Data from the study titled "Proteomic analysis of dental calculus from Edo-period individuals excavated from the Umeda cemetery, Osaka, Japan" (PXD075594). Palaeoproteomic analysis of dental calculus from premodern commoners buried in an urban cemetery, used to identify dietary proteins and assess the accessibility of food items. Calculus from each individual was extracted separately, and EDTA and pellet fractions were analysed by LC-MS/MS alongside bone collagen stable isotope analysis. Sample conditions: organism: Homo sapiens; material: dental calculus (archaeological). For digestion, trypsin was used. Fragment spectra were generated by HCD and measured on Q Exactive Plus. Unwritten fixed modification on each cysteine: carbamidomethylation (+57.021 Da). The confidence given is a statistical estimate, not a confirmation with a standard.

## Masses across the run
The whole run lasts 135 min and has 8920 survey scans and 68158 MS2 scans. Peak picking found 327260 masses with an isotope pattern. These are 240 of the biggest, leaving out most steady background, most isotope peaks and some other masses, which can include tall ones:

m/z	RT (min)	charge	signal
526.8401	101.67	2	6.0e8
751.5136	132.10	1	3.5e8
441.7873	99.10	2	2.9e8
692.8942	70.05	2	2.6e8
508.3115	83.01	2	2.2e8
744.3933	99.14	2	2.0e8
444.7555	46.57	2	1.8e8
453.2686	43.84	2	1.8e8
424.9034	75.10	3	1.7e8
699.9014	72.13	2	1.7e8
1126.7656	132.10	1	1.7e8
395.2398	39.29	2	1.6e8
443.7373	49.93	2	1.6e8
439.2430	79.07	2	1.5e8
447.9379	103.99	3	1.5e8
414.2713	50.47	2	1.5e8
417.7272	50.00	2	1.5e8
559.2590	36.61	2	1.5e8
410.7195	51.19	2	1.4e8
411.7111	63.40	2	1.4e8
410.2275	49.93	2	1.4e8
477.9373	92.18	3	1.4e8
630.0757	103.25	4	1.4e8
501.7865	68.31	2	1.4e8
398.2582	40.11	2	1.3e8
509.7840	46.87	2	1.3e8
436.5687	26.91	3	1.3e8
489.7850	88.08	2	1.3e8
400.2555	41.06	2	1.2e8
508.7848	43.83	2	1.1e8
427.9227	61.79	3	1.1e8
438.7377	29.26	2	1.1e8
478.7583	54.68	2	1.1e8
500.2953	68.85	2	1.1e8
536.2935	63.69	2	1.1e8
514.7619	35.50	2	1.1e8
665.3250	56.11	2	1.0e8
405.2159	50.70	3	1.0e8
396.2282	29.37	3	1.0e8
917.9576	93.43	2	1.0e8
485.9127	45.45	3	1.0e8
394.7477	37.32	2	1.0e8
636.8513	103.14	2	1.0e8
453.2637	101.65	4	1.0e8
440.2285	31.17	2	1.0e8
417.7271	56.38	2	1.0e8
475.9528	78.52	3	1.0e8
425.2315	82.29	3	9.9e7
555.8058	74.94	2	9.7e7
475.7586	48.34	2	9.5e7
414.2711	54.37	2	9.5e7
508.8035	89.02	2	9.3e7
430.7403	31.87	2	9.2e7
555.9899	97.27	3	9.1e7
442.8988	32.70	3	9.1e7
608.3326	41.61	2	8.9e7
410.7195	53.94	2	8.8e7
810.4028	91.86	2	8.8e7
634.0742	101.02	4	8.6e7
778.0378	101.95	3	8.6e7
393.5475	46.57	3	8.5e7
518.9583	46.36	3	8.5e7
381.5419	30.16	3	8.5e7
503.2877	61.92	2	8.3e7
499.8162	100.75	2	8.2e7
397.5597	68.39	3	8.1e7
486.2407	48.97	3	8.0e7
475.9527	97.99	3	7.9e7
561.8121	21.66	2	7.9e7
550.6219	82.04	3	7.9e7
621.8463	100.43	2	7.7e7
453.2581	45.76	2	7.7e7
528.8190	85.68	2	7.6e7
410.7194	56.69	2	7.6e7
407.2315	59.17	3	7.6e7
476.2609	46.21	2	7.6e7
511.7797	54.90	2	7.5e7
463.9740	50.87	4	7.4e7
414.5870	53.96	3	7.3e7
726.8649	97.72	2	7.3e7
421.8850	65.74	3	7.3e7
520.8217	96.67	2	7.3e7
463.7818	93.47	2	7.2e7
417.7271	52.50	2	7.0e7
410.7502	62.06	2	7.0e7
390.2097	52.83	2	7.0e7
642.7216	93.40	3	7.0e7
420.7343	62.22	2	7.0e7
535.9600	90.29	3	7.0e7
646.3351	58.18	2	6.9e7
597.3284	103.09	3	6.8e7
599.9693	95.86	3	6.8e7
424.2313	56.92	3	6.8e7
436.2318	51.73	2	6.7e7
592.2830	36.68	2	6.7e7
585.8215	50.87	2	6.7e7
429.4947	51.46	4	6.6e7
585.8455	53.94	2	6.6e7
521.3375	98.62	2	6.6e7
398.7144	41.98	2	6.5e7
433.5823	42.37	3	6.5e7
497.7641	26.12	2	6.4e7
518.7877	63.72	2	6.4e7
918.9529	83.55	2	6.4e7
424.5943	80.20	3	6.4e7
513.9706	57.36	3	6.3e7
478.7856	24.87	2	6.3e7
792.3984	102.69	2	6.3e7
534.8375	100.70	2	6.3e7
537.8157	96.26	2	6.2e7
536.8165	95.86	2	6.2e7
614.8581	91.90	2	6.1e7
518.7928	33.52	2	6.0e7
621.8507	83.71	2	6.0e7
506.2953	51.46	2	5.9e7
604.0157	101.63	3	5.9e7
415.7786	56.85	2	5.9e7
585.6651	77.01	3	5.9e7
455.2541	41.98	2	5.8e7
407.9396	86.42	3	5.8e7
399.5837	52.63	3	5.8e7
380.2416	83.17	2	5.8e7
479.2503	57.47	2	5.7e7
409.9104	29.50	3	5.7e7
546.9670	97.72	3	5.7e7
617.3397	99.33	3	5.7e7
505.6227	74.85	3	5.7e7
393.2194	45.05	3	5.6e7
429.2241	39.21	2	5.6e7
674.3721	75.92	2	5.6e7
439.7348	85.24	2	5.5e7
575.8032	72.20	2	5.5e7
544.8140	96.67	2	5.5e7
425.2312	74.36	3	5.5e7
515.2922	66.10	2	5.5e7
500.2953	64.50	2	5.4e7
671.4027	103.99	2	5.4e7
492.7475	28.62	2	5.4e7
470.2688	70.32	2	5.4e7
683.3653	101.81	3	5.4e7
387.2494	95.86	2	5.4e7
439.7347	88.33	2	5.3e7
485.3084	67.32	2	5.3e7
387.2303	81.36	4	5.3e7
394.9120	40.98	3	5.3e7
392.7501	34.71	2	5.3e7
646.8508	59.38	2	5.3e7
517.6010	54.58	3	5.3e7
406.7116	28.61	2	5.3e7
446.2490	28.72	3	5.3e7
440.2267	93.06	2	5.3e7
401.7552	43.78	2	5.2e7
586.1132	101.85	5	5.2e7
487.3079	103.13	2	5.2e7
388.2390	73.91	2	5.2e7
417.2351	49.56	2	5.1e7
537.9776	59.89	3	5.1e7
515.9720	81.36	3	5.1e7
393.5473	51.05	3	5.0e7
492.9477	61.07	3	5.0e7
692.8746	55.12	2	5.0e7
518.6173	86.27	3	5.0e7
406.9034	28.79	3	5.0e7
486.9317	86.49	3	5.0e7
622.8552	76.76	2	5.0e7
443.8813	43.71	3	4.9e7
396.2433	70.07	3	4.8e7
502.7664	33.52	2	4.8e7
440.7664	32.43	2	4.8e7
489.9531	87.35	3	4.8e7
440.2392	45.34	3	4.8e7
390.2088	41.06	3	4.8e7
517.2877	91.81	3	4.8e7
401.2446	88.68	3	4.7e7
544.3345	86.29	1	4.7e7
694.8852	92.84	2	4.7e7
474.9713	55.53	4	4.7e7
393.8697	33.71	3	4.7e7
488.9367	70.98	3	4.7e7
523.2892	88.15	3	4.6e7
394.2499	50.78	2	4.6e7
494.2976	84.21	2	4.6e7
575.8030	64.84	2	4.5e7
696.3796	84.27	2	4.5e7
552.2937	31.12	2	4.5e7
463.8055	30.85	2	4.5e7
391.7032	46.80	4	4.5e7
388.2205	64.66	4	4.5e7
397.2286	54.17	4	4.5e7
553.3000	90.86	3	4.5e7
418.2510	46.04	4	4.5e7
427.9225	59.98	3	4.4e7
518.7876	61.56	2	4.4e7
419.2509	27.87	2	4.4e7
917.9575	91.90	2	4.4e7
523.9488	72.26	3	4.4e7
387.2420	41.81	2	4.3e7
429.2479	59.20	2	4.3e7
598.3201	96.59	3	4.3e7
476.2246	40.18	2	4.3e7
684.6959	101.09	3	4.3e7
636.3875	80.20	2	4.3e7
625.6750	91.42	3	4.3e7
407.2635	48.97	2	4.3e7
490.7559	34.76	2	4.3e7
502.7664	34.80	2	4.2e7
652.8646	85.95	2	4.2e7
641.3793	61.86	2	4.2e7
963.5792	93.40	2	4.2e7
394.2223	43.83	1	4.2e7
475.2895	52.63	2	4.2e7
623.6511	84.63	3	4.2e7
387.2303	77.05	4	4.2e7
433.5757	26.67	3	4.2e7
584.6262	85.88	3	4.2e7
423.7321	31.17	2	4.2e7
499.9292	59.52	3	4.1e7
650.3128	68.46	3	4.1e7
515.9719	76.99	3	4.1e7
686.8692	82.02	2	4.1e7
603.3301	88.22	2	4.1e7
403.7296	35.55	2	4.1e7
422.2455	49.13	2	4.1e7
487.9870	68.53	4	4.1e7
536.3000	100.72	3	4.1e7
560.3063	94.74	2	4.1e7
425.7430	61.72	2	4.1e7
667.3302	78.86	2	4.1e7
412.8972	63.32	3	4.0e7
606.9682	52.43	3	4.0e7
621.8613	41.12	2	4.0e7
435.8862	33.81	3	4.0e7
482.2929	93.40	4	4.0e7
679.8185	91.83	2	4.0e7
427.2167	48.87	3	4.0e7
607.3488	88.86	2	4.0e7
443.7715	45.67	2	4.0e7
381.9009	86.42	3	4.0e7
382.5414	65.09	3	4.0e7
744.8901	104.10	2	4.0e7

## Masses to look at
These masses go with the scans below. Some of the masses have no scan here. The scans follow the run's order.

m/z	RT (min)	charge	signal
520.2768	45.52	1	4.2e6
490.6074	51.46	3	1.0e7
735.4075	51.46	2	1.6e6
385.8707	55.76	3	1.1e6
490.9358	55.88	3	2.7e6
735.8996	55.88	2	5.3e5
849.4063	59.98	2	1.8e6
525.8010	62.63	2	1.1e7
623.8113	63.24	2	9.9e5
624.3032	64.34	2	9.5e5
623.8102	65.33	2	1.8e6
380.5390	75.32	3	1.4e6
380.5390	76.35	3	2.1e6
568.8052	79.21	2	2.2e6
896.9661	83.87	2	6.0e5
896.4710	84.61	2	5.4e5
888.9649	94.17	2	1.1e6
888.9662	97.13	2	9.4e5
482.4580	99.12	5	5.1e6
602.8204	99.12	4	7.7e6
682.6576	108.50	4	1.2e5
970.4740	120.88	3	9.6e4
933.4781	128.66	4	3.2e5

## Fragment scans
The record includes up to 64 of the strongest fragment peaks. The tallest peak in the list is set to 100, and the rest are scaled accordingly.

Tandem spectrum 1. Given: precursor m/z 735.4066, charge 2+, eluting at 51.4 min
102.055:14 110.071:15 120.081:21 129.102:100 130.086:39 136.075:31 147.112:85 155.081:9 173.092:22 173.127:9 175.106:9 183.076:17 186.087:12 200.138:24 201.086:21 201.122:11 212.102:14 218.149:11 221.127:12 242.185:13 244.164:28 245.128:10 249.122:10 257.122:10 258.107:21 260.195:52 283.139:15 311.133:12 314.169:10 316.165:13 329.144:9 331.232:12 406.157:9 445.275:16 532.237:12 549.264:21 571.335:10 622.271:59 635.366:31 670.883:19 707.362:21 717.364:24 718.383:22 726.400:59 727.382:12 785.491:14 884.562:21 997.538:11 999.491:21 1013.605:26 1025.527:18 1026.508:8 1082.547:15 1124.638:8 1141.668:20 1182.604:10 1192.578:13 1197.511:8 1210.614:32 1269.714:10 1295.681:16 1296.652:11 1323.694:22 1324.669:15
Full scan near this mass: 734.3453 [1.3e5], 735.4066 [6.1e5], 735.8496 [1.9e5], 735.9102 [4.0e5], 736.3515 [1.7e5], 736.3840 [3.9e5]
Peak identities: 147.112 (y_1), 260.195 (y_2), 445.275 (y_4), 785.491 (y_7), 884.562 (y_8), 1013.605 (y_9), 1141.668 (y_10), 571.335 (y_10 2+), 1269.714 (y_12), 635.366 (y_12 2+), 670.883 (y_13 2+), 201.086 (b_2), 258.107 (b_3), 329.144 (b_4), 1025.527 (b_10), 1082.547 (b_11), 1210.614 (b_12), 1323.694 (b_13), 129.102 (y_1-H2O), 130.086 (y_1-NH3), 242.185 (y_2-H2O), 1124.638 (y_10-NH3), 183.076 (b_2-H2O), 311.133 (b_4-H2O), 102.055 (a_1), 173.092 (a_2), 997.538 (a_10), 726.400 (precursor-H2O 2+), 186.087 (int GQ), 257.122 (int GAQ)
Matches: {"EAGAQEVRLAGQLK": 0.99}

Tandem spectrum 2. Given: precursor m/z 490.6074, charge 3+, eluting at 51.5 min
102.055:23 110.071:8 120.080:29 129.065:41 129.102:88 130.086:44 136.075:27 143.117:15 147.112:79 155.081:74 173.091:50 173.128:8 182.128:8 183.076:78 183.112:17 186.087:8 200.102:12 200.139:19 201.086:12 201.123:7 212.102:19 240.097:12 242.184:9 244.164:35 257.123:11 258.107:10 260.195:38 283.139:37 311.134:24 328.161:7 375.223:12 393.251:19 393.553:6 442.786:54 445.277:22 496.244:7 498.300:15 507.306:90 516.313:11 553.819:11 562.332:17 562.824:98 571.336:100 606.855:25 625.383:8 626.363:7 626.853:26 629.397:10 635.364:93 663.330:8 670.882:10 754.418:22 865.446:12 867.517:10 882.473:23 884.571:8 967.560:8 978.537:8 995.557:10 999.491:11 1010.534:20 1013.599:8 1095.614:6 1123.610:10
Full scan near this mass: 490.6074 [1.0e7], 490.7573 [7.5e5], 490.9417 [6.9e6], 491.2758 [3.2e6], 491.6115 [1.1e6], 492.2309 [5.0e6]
Same neutral mass as scan 1, in a different charge state and at about the same time. Shared peaks include scan 1's y_1, y_2, y_4, y_8, y_9, y_10 2+, y_12 2+ and y_13 2+.
Peak identities: 147.112 (y_1), 260.195 (y_2), 445.277 (y_4), 516.313 (y_5), 629.397 (y_6), 393.251 (y_7 2+), 884.571 (y_8), 442.786 (y_8 2+), 1013.599 (y_9), 507.306 (y_9 2+), 571.336 (y_10 2+), 606.855 (y_11 2+), 635.364 (y_12 2+), 670.882 (y_13 2+), 201.086 (b_2), 258.107 (b_3), 129.102 (y_1-H2O), 130.086 (y_1-NH3), 242.184 (y_2-H2O), 498.300 (y_9-H2O 2+), 562.332 (y_10-H2O 2+), 562.824 (y_10-NH3 2+), 626.363 (y_12-H2O 2+), 626.853 (y_12-NH3 2+), 183.076 (b_2-H2O), 240.097 (b_3-H2O), 311.134 (b_4-H2O), 102.055 (a_1), 173.091 (a_2), 129.065 (int AG), 186.087 (int GQ), 200.102 (int AQ), 257.123 (int GAQ), 328.161 (int AGAQ)
Matches: {"EAGAQEVRLAGQLK": 0.99}

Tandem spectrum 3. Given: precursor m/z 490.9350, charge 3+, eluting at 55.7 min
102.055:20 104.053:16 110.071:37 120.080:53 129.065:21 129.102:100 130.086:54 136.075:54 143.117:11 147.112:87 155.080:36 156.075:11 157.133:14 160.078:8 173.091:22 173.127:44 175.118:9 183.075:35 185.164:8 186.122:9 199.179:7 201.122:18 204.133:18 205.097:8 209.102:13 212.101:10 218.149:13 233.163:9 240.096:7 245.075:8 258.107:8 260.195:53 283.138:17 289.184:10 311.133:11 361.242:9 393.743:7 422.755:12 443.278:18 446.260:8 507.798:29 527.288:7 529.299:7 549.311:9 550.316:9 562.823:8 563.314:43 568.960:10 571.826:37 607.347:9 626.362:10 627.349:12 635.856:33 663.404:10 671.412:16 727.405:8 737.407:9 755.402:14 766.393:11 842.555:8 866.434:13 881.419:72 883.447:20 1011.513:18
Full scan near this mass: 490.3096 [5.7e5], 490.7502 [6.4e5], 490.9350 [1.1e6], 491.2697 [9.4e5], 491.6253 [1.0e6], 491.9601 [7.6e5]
Relative to scan 2, the neutral mass is about 0.98 Da heavier. Recurring here: that scan's b_3, y_1 and y_2. Shifted by that mass, divided by the ion's charge: scan 2's y_4 to 446.260, y_7 2+ to 393.743, y_8 2+ to 443.278, y_9 2+ to 507.798, y_10 2+ to 571.826.
Peak identities: 147.112 (y_1), 260.195 (y_2), 446.260 (y_4), 393.743 (y_7 2+), 443.278 (y_8 2+), 507.798 (y_9 2+), 571.826 (y_10 2+), 607.347 (y_11 2+), 635.856 (y_12 2+), 258.107 (b_3), 129.102 (y_1-H2O), 130.086 (y_1-NH3), 562.823 (y_10-H2O 2+), 563.314 (y_10-NH3 2+), 183.075 (b_2-H2O), 240.096 (b_3-H2O), 311.133 (b_4-H2O), 102.055 (a_1), 173.091 (a_2)
Matches: {"EAGAQEVRLAGQ(deam)LK": 0.98}

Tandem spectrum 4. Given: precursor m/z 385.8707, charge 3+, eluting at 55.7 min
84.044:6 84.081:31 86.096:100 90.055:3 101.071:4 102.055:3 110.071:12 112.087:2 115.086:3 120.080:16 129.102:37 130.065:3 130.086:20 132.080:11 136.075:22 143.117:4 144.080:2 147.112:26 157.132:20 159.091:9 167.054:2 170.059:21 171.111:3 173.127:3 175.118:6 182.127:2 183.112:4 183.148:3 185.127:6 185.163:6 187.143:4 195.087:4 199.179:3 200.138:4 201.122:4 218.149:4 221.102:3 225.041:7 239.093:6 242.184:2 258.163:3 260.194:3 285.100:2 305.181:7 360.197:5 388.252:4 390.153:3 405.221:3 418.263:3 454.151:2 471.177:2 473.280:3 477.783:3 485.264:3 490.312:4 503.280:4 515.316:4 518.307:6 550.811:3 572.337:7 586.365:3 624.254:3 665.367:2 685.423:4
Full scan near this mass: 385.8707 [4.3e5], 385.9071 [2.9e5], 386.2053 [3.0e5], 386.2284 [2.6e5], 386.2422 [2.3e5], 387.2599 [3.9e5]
Peak identities: 147.112 (y_1), 218.149 (y_2), 305.181 (y_3), 418.263 (y_4), 515.316 (y_5), 258.163 (y_5 2+), 572.337 (y_6), 685.423 (y_7), 485.264 (y_9 2+), 471.177 (b_3), 129.102 (y_1-H2O), 130.086 (y_1-NH3), 200.138 (y_2-H2O), 201.122 (y_2-NH3), 405.221 (int HLGP), 84.081 (immonium K-NH3), 86.096 (immonium L/I), 110.071 (immonium H), 159.091 (immonium W)
Matches: {"WM(ox)HLGPLSAK": 0.99}

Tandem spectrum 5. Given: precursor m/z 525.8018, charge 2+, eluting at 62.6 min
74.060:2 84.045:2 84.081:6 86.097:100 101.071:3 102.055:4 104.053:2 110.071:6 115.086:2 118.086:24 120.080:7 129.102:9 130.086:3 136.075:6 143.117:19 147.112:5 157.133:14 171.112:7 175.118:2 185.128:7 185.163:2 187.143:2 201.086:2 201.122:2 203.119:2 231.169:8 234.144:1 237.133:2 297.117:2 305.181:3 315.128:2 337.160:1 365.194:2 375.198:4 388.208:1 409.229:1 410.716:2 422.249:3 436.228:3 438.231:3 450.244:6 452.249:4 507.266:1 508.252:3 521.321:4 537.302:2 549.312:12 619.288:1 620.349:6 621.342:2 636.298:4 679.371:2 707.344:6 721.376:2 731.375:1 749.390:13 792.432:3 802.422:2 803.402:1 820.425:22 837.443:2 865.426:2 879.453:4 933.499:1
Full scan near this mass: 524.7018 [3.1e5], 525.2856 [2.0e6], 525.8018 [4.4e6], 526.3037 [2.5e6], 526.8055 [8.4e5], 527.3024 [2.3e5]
Peak identities: 118.086 (y_1), 231.169 (y_2), 185.128 (b_2), 450.244 (b_4), 549.312 (b_5), 620.349 (b_6), 749.390 (b_7), 375.198 (b_7 2+), 820.425 (b_8), 410.716 (b_8 2+), 731.375 (b_7-H2O), 802.422 (b_8-H2O), 803.402 (b_8-NH3), 157.133 (a_2), 422.249 (a_4), 792.432 (a_8), 143.117 (int VA-CO), 171.112 (int VA), 201.086 (int AE), 237.133 (int HV), 337.160 (int AQH), 365.194 (int QHV), 436.228 (int AQHV), 84.045 (immonium E-H2O), 86.097 (immonium L/I), 101.071 (immonium Q), 102.055 (immonium E), 110.071 (immonium H)
Matches: {"LAQHVAEALV": 0.99}

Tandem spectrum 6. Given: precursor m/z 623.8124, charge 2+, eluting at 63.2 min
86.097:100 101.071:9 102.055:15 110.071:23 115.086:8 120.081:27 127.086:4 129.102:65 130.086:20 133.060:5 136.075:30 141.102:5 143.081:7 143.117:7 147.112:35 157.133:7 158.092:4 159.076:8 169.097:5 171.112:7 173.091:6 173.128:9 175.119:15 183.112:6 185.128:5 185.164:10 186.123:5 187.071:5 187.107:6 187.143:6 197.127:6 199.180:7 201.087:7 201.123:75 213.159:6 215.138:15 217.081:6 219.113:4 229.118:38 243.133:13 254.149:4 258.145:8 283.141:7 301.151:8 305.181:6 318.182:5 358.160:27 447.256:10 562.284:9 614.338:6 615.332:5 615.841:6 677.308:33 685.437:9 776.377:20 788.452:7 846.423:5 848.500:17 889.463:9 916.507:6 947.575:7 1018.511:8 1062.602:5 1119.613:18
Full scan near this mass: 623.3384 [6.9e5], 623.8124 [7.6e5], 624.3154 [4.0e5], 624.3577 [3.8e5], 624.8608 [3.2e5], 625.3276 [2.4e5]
Peak identities: 147.112 (y_1), 447.256 (y_4), 562.284 (y_5), 677.308 (y_6), 776.377 (y_7), 889.463 (y_8), 1018.511 (y_9), 229.118 (b_2), 358.160 (b_3), 129.102 (y_1-H2O), 130.086 (y_1-NH3), 201.123 (a_2), 185.164 (int LV-CO), 213.159 (int LV), 215.138 (int IE-CO), 243.133 (int IE), 283.141 (int SNV-H2O), 301.151 (int SNV), 86.097 (immonium L/I), 102.055 (immonium E)
Matches: {"DIELVDDSNVK": 0.99}

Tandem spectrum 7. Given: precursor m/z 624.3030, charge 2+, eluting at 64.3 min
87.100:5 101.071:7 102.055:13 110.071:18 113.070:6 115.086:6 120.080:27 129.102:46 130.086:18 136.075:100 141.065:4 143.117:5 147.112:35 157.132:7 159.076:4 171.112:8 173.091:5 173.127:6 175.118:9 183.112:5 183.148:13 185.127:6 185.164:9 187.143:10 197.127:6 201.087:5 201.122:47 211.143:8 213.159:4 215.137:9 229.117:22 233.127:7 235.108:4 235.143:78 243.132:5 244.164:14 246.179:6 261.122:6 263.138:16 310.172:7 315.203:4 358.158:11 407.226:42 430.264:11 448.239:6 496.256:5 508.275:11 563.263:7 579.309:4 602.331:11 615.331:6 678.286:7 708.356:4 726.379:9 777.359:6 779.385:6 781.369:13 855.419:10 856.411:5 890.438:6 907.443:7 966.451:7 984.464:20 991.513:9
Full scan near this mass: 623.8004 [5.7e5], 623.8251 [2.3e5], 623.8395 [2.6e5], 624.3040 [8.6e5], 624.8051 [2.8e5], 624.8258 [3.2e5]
Relative to scan 6, this peptide measures about 0.98 Da heavier. Recurring here: that scan's b_2, b_3 and y_1. Shifted by that mass: scan 6's y_4 to 448.239, y_5 to 563.263, y_6 to 678.286, y_7 to 777.359, y_8 to 890.438.
Peak identities: 147.112 (y_1), 246.179 (y_2), 448.239 (y_4), 563.263 (y_5), 678.286 (y_6), 777.359 (y_7), 890.438 (y_8), 229.117 (b_2), 358.158 (b_3), 129.102 (y_1-H2O), 130.086 (y_1-NH3), 201.122 (a_2), 102.055 (immonium E)
Matches: {"DIELVDDSN(deam)VK": 0.95}

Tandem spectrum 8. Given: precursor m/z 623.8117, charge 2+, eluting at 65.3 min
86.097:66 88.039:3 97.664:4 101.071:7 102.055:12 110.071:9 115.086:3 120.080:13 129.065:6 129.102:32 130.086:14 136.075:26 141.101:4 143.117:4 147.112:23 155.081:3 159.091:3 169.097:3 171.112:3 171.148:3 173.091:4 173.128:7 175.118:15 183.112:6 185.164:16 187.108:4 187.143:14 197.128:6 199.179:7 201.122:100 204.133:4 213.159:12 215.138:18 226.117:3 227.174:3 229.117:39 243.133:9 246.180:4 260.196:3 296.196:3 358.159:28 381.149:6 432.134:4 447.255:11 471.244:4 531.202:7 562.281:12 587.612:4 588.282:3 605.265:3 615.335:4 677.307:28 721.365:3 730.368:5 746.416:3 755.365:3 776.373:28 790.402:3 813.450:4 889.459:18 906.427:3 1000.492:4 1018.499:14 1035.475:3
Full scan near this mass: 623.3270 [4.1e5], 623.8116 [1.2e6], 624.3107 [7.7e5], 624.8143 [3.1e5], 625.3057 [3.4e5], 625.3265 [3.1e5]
The same precursor as scan 6, but 2 min later. Recurring here: scan 6's b_3, y_1, y_4, y_5, y_6, y_7, y_8 and y_9.
Peak identities: 147.112 (y_1), 246.180 (y_2), 447.255 (y_4), 562.281 (y_5), 677.307 (y_6), 776.373 (y_7), 889.459 (y_8), 1018.499 (y_9), 229.117 (b_2), 358.159 (b_3), 471.244 (b_4), 129.102 (y_1-H2O), 130.086 (y_1-NH3), 1000.492 (y_9-H2O), 88.039 (a_1), 201.122 (a_2), 185.164 (int LV-CO), 213.159 (int LV), 215.138 (int IE-CO), 243.133 (int IE), 432.134 (int DDSN), 86.097 (immonium L/I), 102.055 (immonium E)
Matches: {"DIELVDDSNVK": 0.99}

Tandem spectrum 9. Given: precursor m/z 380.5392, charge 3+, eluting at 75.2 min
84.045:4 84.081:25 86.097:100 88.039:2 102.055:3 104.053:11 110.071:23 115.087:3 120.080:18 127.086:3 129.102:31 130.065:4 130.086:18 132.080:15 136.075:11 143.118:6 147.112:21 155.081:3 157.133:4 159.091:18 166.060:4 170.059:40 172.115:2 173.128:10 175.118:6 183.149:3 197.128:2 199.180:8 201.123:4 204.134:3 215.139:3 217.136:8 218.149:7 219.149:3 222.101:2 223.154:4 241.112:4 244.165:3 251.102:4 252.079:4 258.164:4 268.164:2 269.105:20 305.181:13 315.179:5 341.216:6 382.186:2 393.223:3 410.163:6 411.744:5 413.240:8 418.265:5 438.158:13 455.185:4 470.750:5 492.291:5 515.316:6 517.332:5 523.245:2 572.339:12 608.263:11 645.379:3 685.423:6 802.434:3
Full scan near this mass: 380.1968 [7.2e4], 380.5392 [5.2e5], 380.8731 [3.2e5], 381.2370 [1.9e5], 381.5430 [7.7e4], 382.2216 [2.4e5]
Against scan 4, the neutral mass is about 15.99 Da lighter. Recurring here: scan 4's y_1, y_2, y_3, y_4, y_5, y_5 2+, y_6 and y_7. Moved by the same mass: that scan's b_3 to 455.185.
Peak identities: 147.112 (y_1), 218.149 (y_2), 305.181 (y_3), 418.265 (y_4), 515.316 (y_5), 258.164 (y_5 2+), 572.339 (y_6), 685.423 (y_7), 411.744 (y_8 2+), 455.185 (b_3), 129.102 (y_1-H2O), 130.086 (y_1-NH3), 201.123 (y_2-NH3), 127.086 (int GP-CO), 155.081 (int GP), 241.112 (int MH-CO), 268.164 (int LGP), 269.105 (int MH), 84.081 (immonium K-NH3), 86.097 (immonium L/I), 104.053 (immonium M), 110.071 (immonium H), 159.091 (immonium W)
Matches: {"WMHLGPLSAK": 0.99}

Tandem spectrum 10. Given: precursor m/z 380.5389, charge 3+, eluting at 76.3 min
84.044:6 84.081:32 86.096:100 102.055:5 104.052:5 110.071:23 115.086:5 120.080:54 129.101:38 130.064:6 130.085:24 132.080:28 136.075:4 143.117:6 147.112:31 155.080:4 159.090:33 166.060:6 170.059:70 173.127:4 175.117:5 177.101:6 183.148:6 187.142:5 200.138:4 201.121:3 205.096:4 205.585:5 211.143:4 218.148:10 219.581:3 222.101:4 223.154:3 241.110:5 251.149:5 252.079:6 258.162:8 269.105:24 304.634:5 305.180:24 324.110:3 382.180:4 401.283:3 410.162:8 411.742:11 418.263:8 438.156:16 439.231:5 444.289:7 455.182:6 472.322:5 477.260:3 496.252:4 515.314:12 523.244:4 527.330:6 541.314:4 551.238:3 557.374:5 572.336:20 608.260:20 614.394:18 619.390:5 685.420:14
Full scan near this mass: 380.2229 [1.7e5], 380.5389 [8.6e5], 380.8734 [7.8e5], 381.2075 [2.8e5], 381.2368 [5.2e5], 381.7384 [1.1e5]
Same precursor as scan 9. Recurring here: scan 9's y_2, y_3, y_4, y_5, y_5 2+, y_6, y_7 and y_8 2+.
Peak identities: 147.112 (y_1), 218.148 (y_2), 305.180 (y_3), 418.263 (y_4), 515.314 (y_5), 258.162 (y_5 2+), 572.336 (y_6), 685.420 (y_7), 411.742 (y_8 2+), 477.260 (y_9 2+), 455.182 (b_3), 129.101 (y_1-H2O), 130.085 (y_1-NH3), 200.138 (y_2-H2O), 201.121 (y_2-NH3), 155.080 (int GP), 183.148 (int PL-CO), 211.143 (int PL), 223.154 (int HL-CO), 241.110 (int MH-CO), 251.149 (int HL), 269.105 (int MH), 84.081 (immonium K-NH3), 86.096 (immonium L/I), 104.052 (immonium M), 110.071 (immonium H), 159.090 (immonium W)
Matches: {"WMHLGPLSAK": 0.99}

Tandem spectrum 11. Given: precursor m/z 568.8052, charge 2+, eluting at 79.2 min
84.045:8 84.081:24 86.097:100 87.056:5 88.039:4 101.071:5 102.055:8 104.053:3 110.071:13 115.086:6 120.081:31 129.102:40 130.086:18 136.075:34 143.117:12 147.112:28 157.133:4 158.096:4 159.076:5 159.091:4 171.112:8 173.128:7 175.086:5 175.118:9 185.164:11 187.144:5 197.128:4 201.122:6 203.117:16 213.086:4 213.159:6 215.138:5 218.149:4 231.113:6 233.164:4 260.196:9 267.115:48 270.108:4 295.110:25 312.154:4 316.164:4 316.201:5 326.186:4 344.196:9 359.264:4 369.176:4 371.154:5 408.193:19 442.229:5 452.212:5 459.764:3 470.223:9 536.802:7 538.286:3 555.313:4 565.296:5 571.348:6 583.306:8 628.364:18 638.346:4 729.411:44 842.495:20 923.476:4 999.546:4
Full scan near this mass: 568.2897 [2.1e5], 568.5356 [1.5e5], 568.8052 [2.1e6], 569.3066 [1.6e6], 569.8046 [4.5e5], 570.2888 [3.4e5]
Peak identities: 147.112 (y_1), 260.196 (y_2), 359.264 (y_3), 571.348 (y_5), 628.364 (y_6), 729.411 (y_7), 842.495 (y_8), 295.110 (b_2), 408.193 (b_3), 129.102 (y_1-H2O), 130.086 (y_1-NH3), 231.113 (b_2-CH4SO), 344.196 (b_3-CH4SO), 267.115 (a_2), 536.802 (precursor-CH4SO 2+), 159.076 (int TG), 185.164 (int VI-CO), 187.144 (int IT-CO), 197.128 (int IT-H2O), 213.086 (int PD), 213.159 (int VI), 215.138 (int IT), 270.108 (int GPD), 312.154 (int PDV), 369.176 (int GPDV), 371.154 (int TGPD), 84.081 (immonium K-NH3), 86.097 (immonium L/I), 88.039 (immonium D), 104.053 (immonium M), 120.081 (immonium F)
Matches: {"M(ox)FITGPDVIK": 0.99}

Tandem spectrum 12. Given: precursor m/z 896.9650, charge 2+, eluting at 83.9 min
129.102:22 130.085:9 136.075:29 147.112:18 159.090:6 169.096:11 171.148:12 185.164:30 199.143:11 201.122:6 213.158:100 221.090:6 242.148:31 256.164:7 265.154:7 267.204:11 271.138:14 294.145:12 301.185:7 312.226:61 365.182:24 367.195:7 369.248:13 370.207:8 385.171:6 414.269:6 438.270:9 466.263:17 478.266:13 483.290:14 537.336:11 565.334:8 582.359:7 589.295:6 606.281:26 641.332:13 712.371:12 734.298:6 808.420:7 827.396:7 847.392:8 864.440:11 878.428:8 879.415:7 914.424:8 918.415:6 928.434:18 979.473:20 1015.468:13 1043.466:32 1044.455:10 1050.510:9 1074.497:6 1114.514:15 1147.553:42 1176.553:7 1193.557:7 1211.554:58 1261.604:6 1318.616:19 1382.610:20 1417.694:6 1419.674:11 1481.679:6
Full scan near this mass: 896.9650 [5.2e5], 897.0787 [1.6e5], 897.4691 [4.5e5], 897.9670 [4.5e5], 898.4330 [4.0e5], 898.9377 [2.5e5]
Peak identities: 147.112 (y_1), 294.145 (y_2), 365.182 (y_3), 478.266 (y_4), 641.332 (y_5), 712.371 (y_6), 827.396 (y_7), 928.434 (y_8), 1043.466 (y_9), 1114.514 (y_10), 1211.554 (y_11), 606.281 (y_11 2+), 1382.610 (y_13), 1481.679 (y_14), 213.158 (b_2), 312.226 (b_3), 582.359 (b_6), 129.102 (y_1-H2O), 130.085 (y_1-NH3), 301.185 (y_3-CH4SO), 414.269 (y_4-CH4SO), 864.440 (y_8-CH4SO), 979.473 (y_9-CH4SO), 1050.510 (y_10-CH4SO), 1147.553 (y_11-CH4SO), 1193.557 (y_11-H2O), 1261.604 (y_12-CH4SO), 1318.616 (y_13-CH4SO), 1417.694 (y_14-CH4SO), 565.334 (b_6-NH3), 185.164 (a_2), 169.096 (int PA), 171.148 (int VV-CO), 199.143 (int VV), 256.164 (int VVG), 271.138 (int VGN), 369.248 (int LVVG), 370.207 (int VVGN), 385.171 (int PAN(deam)T), 136.075 (immonium Y)
Matches: {"VLVVGNPAN(deam)TN(deam)AYIAM(ox)K": 0.99}

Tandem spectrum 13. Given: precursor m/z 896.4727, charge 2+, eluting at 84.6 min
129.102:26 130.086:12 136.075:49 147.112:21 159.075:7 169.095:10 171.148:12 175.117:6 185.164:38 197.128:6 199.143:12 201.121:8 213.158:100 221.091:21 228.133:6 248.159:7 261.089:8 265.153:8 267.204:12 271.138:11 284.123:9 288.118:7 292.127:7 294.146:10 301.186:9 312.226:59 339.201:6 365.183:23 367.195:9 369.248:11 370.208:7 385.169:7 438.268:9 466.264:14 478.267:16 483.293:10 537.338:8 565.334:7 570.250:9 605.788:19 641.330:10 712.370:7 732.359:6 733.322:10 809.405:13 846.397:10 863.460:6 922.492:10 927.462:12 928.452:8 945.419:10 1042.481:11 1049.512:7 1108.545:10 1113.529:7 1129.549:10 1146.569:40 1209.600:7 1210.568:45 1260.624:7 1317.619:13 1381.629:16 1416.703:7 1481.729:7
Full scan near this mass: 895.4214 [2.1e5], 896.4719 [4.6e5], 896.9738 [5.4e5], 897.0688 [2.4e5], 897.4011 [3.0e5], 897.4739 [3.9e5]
Against scan 12, the neutral mass is about 0.98 Da lighter. Shared peaks include that scan's b_2, b_3, y_1, y_2, y_3, y_4, y_5 and y_6. Moved by the same mass, divided by the ion's charge: scan 12's y_8 to 927.462, y_9 to 1042.481, y_11 to 1210.568, y_11 2+ to 605.788, y_13 to 1381.629.
Peak identities: 147.112 (y_1), 294.146 (y_2), 365.183 (y_3), 478.267 (y_4), 641.330 (y_5), 712.370 (y_6), 927.462 (y_8), 1042.481 (y_9), 1210.568 (y_11), 605.788 (y_11 2+), 1381.629 (y_13), 213.158 (b_2), 312.226 (b_3), 129.102 (y_1-H2O), 130.086 (y_1-NH3), 301.186 (y_3-CH4SO), 863.460 (y_8-CH4SO), 1146.569 (y_11-CH4SO), 1416.703 (y_14-CH4SO), 565.334 (b_6-NH3), 185.164 (a_2), 169.095 (int PA), 171.148 (int VV-CO), 199.143 (int VV), 271.138 (int VGN), 284.123 (int PAN(deam)), 288.118 (int AN(deam)T), 369.248 (int LVVG), 370.208 (int VVGN), 385.169 (int PAN(deam)T), 570.250 (int PAN(deam)TNA), 136.075 (immonium Y)
Matches: {"VLVVGNPAN(deam)TNAYIAM(ox)K": 0.60, "VLVVGNPANTN(deam)AYIAM(ox)K": 0.35}
Positional isomers that this scan does not fully resolve.

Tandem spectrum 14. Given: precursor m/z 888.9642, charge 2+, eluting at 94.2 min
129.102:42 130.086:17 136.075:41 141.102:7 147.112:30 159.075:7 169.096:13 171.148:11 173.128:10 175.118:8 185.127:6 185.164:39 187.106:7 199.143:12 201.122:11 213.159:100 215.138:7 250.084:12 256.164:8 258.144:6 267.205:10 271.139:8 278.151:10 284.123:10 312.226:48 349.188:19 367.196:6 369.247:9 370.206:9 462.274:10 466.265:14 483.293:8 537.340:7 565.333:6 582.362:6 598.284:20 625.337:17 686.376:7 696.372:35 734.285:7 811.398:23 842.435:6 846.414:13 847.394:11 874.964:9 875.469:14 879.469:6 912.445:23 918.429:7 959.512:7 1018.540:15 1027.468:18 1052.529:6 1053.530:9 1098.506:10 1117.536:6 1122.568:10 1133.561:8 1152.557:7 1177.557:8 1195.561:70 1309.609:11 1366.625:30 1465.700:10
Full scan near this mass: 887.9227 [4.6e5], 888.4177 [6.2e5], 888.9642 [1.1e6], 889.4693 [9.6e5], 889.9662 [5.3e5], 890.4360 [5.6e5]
Compared with scan 12, this peptide measures about 16.00 Da lighter. The peaks in common include scan 12's b_2, b_3, b_6 and y_1. Shifted by that mass: scan 12's y_2 to 278.151, y_3 to 349.188, y_4 to 462.274, y_5 to 625.337, y_6 to 696.372.
Peak identities: 147.112 (y_1), 278.151 (y_2), 349.188 (y_3), 462.274 (y_4), 625.337 (y_5), 696.372 (y_6), 811.398 (y_7), 912.445 (y_8), 1027.468 (y_9), 1098.506 (y_10), 1195.561 (y_11), 598.284 (y_11 2+), 1309.609 (y_12), 1366.625 (y_13), 1465.700 (y_14), 213.159 (b_2), 312.226 (b_3), 582.362 (b_6), 129.102 (y_1-H2O), 130.086 (y_1-NH3), 1177.557 (y_11-H2O), 565.333 (b_6-NH3), 185.164 (a_2), 141.102 (int PA-CO), 169.096 (int PA), 171.148 (int VV-CO), 185.127 (int IA), 199.143 (int VV), 256.164 (int VVG), 271.139 (int VGN), 284.123 (int PAN(deam)), 369.247 (int LVVG), 370.206 (int VVGN), 136.075 (immonium Y)
Matches: {"VLVVGNPAN(deam)TN(deam)AYIAMK": 0.99}

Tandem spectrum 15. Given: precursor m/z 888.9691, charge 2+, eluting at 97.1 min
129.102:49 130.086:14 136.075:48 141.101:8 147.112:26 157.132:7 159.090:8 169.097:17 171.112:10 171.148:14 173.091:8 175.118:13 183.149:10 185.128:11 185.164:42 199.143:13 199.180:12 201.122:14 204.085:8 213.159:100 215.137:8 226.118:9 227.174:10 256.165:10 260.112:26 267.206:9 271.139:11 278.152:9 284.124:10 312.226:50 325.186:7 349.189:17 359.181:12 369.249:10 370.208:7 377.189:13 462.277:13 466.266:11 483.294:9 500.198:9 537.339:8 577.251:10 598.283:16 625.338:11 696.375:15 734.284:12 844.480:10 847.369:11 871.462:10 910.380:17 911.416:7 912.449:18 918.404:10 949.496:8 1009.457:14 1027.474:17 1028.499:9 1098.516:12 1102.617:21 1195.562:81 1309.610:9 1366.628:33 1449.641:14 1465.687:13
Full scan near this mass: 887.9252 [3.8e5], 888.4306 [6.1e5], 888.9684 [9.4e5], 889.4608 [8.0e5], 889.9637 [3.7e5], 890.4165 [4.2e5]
Same precursor as scan 14, but 3 min later. The peaks in common include scan 14's y_8, y_9, y_10, y_11, y_11 2+, y_12, y_13 and y_14.
Peak identities: 147.112 (y_1), 278.152 (y_2), 349.189 (y_3), 462.277 (y_4), 625.338 (y_5), 696.375 (y_6), 912.449 (y_8), 1027.474 (y_9), 1098.516 (y_10), 1195.562 (y_11), 598.283 (y_11 2+), 1309.610 (y_12), 1366.628 (y_13), 1465.687 (y_14), 213.159 (b_2), 312.226 (b_3), 129.102 (y_1-H2O), 130.086 (y_1-NH3), 1009.457 (y_9-H2O), 949.496 (b_10-NH3), 185.164 (a_2), 141.101 (int PA-CO), 157.132 (int IA-CO), 169.097 (int PA), 171.148 (int VV-CO), 185.128 (int IA), 199.143 (int VV), 256.165 (int VVG), 271.139 (int VGN), 284.124 (int PAN(deam)), 369.249 (int LVVG), 370.208 (int VVGN), 500.198 (int PAN(deam)TN(deam)), 136.075 (immonium Y)
Matches: {"VLVVGNPAN(deam)TN(deam)AYIAMK": 0.90}

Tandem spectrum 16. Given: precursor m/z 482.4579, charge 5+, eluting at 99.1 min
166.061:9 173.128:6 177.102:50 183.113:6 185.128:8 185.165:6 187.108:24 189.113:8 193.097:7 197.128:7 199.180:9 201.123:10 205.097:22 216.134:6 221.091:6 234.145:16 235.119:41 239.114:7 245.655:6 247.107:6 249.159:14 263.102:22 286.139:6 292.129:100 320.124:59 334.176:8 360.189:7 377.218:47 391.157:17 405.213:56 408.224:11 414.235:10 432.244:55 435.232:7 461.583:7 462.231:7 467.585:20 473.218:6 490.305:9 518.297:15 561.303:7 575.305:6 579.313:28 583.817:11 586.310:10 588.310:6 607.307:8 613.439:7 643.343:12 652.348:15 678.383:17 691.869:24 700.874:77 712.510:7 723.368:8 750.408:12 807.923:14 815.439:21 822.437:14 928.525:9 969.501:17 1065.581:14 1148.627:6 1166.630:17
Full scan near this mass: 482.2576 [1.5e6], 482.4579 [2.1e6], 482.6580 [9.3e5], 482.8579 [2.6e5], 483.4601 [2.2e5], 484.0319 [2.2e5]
Peak identities: 234.145 (y_2), 432.244 (y_4), 579.313 (y_5), 678.383 (y_6), 815.439 (y_7), 408.224 (y_7 2+), 928.525 (y_8), 1065.581 (y_9), 1166.630 (y_10), 583.817 (y_10 2+), 652.348 (y_11 2+), 435.232 (y_11 3+), 700.874 (y_12 2+), 467.585 (y_12 3+), 750.408 (y_13 2+), 807.923 (y_14 2+), 292.129 (b_3), 405.213 (b_4), 518.297 (b_5), 216.134 (y_2-H2O), 414.235 (y_4-H2O), 561.303 (y_5-H2O), 1148.627 (y_10-H2O), 575.305 (y_10-NH3 2+), 643.343 (y_11-H2O 2+), 691.869 (y_12-H2O 2+), 377.218 (a_4), 490.305 (a_5), 177.102 (int GF-CO), 185.128 (int IA), 193.097 (int GY-CO), 197.128 (int VP), 205.097 (int GF), 221.091 (int GY), 235.119 (int PH), 239.114 (int HT), 263.102 (int FD), 286.139 (int PTS), 320.124 (int GFD), 334.176 (int GYI), 391.157 (int AGFD), 586.310 (int PHTHI), 723.368 (int PHTHIH)
Matches: {"AGYIIAGFDVPHTHIHVFPTSK picked at isotope +1": 0.99}

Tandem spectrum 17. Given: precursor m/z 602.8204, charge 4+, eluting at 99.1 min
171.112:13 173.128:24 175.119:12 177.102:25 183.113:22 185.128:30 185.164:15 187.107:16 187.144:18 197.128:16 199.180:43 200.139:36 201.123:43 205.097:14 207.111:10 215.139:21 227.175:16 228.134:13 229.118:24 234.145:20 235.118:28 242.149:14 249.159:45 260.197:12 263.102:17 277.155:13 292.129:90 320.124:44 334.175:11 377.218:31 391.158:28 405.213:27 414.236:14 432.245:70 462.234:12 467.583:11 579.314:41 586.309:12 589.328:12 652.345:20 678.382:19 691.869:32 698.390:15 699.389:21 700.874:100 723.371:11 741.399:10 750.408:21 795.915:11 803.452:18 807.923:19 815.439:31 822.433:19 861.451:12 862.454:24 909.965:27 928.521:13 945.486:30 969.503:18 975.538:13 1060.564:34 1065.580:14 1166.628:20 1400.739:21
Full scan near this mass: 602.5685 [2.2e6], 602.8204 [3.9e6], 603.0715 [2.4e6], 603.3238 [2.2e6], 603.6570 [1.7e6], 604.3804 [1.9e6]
Peak identities: 234.145 (y_2), 432.245 (y_4), 579.314 (y_5), 678.382 (y_6), 815.439 (y_7), 928.521 (y_8), 1065.580 (y_9), 1166.628 (y_10), 652.345 (y_11 2+), 1400.739 (y_12), 700.874 (y_12 2+), 467.583 (y_12 3+), 750.408 (y_13 2+), 807.923 (y_14 2+), 909.965 (y_16 2+), 945.486 (y_17 2+), 292.129 (b_3), 405.213 (b_4), 589.328 (b_6), 414.236 (y_4-H2O), 691.869 (y_12-H2O 2+), 741.399 (y_13-H2O 2+), 377.218 (a_4), 177.102 (int GF-CO), 185.128 (int IA), 197.128 (int VP), 199.180 (int II-CO), 205.097 (int GF), 227.175 (int II), 235.118 (int PH), 242.149 (int IAG), 249.159 (int YI-CO), 263.102 (int FD), 277.155 (int YI), 320.124 (int GFD), 334.175 (int GYI), 391.158 (int AGFD), 586.309 (int PHTHI), 723.371 (int PHTHIH)
Matches: {"AGYIIAGFDVPHTHIHVFPTSK picked at isotope +1": 0.99}

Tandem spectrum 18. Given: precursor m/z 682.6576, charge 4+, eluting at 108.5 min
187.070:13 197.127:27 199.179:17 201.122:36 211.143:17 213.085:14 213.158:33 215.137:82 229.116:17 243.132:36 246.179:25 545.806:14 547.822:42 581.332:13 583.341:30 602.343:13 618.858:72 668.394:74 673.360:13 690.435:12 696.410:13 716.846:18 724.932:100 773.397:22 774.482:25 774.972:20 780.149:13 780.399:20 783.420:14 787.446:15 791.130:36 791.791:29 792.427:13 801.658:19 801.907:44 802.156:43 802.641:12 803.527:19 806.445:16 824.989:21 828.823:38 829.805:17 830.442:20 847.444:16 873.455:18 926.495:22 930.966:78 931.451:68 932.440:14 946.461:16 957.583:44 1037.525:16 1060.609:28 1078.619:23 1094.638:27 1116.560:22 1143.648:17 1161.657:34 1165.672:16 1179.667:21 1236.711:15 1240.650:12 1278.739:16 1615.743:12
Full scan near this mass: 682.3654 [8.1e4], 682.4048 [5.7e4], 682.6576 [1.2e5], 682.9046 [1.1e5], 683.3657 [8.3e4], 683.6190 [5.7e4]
Peak identities: 246.179 (y_2), 957.583 (y_9), 1094.638 (y_10), 547.822 (y_10 2+), 1165.672 (y_11), 583.341 (y_11 2+), 1236.711 (y_12), 618.858 (y_12 2+), 668.394 (y_13 2+), 724.932 (y_14 2+), 824.989 (y_16 2+), 791.130 (y_23 3+), 828.823 (y_24 3+), 243.132 (b_2), 1078.619 (b_10), 1179.667 (b_11), 1278.739 (b_12), 696.410 (b_13 2+), 1060.609 (b_10-H2O), 1161.657 (b_11-H2O), 581.332 (b_11-H2O 2+), 215.137 (a_2), 187.070 (int GE), 201.122 (int TV), 211.143 (int LP), 213.158 (int VL)
Matches: {"EILPRVLAGETVLVAAHGNSLRALVK picked at isotope +1": 0.90}

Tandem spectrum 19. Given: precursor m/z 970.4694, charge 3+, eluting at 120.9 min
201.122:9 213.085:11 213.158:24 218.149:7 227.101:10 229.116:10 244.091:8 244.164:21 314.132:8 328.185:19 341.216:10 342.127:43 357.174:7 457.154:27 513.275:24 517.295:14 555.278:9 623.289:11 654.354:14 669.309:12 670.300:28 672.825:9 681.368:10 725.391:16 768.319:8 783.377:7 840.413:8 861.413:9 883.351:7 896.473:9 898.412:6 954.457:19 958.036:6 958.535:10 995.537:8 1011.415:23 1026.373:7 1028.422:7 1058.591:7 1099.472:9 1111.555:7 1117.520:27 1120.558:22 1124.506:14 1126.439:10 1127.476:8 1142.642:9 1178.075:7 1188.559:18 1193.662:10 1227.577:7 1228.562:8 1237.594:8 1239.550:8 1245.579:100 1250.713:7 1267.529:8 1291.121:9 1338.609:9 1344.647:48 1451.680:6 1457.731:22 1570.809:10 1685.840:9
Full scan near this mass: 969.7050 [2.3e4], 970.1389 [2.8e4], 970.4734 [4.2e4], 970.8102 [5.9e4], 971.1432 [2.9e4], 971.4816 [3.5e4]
Peak identities: 218.149 (y_2), 517.295 (y_5), 654.354 (y_6), 725.391 (y_7), 840.413 (y_8), 954.457 (y_9), 1117.520 (y_10), 1188.559 (y_11), 1245.579 (y_12), 623.289 (y_12 2+), 1344.647 (y_13), 672.825 (y_13 2+), 1457.731 (y_14), 1570.809 (y_15), 1685.840 (y_16), 1120.558 (y_21 2+), 1178.075 (y_22 2+), 1291.121 (y_24 2+), 213.158 (b_2), 328.185 (b_3), 669.309 (b_6), 1338.609 (b_12), 1451.680 (b_13), 201.122 (y_2-NH3), 1227.577 (y_12-H2O), 1228.562 (y_12-NH3), 1111.555 (y_21-H2O 2+), 213.085 (int DP), 227.101 (int PE), 229.116 (int ID), 244.091 (int QD), 314.132 (int PDT), 341.216 (int LVGA), 342.127 (int DPE), 357.174 (int LQD), 457.154 (int DPED), 555.278 (int PDTLQ), 670.300 (int PDTLQD)
Matches: {"VIDPEDPDTLQDLLVGAYNDAHGQ(deam)LAK picked at isotope +1": 0.90}

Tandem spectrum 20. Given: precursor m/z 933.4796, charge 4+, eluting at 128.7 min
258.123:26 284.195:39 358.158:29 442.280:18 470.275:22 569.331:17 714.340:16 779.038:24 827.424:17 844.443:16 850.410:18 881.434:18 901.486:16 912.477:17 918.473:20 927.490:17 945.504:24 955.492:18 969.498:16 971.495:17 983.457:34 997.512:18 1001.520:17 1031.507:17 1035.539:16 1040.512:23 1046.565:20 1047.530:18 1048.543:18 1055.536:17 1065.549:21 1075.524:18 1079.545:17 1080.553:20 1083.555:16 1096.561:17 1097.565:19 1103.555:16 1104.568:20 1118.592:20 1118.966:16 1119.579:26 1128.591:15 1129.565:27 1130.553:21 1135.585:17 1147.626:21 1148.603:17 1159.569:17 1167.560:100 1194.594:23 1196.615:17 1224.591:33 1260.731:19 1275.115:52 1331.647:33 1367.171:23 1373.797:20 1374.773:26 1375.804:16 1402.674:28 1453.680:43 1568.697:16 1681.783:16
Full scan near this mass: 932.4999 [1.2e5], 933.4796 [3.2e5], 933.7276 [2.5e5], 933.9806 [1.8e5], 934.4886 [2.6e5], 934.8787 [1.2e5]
Peak identities: 1065.549 (y_8), 1194.594 (y_9), 1453.680 (y_12), 1568.697 (y_13), 1681.783 (y_14), 983.457 (y_16 2+), 1075.524 (y_18 2+), 1167.560 (y_20 2+), 1224.591 (y_21 2+), 1275.115 (y_22 2+), 850.410 (y_22 3+), 1331.647 (y_23 2+), 1367.171 (y_24 2+), 1402.674 (y_25 2+), 284.195 (b_3), 470.275 (b_4), 827.424 (b_7), 1047.530 (y_8-H2O), 1048.543 (y_8-NH3), 442.280 (a_4), 258.123 (int AW), 358.158 (int VEE)
Matches: {"VIAWVEEVAALTNPSAIHFLDGSDEEYERLVEK picked at isotope +1": 0.90}

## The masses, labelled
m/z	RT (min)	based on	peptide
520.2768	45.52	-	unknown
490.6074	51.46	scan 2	EAGAQEVRLAGQLK
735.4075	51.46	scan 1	EAGAQEVRLAGQLK
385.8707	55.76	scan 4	WM(ox)HLGPLSAK
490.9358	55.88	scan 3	EAGAQEVRLAGQ(deam)LK
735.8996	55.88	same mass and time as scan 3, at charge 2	EAGAQEVRLAGQ(deam)LK
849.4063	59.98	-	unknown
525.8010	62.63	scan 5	LAQHVAEALV
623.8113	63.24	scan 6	DIELVDDSNVK
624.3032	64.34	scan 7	DIELVDDSN(deam)VK
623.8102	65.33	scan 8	DIELVDDSNVK
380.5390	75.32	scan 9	WMHLGPLSAK
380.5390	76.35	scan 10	WMHLGPLSAK
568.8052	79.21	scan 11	M(ox)FITGPDVIK
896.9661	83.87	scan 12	VLVVGNPAN(deam)TN(deam)AYIAM(ox)K
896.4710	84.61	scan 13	VLVVGNPAN(deam)TNAYIAM(ox)K (site uncertain)
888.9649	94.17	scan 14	VLVVGNPAN(deam)TN(deam)AYIAMK
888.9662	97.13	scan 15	VLVVGNPAN(deam)TN(deam)AYIAMK
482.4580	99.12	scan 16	AGYIIAGFDVPHTHIHVFPTSK picked at isotope +1
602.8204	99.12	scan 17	AGYIIAGFDVPHTHIHVFPTSK picked at isotope +1
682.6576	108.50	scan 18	EILPRVLAGETVLVAAHGNSLRALVK picked at isotope +1
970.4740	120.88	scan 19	VIDPEDPDTLQDLLVGAYNDAHGQ(deam)LAK picked at isotope +1
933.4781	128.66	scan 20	VIAWVEEVAALTNPSAIHFLDGSDEEYERLVEK picked at isotope +1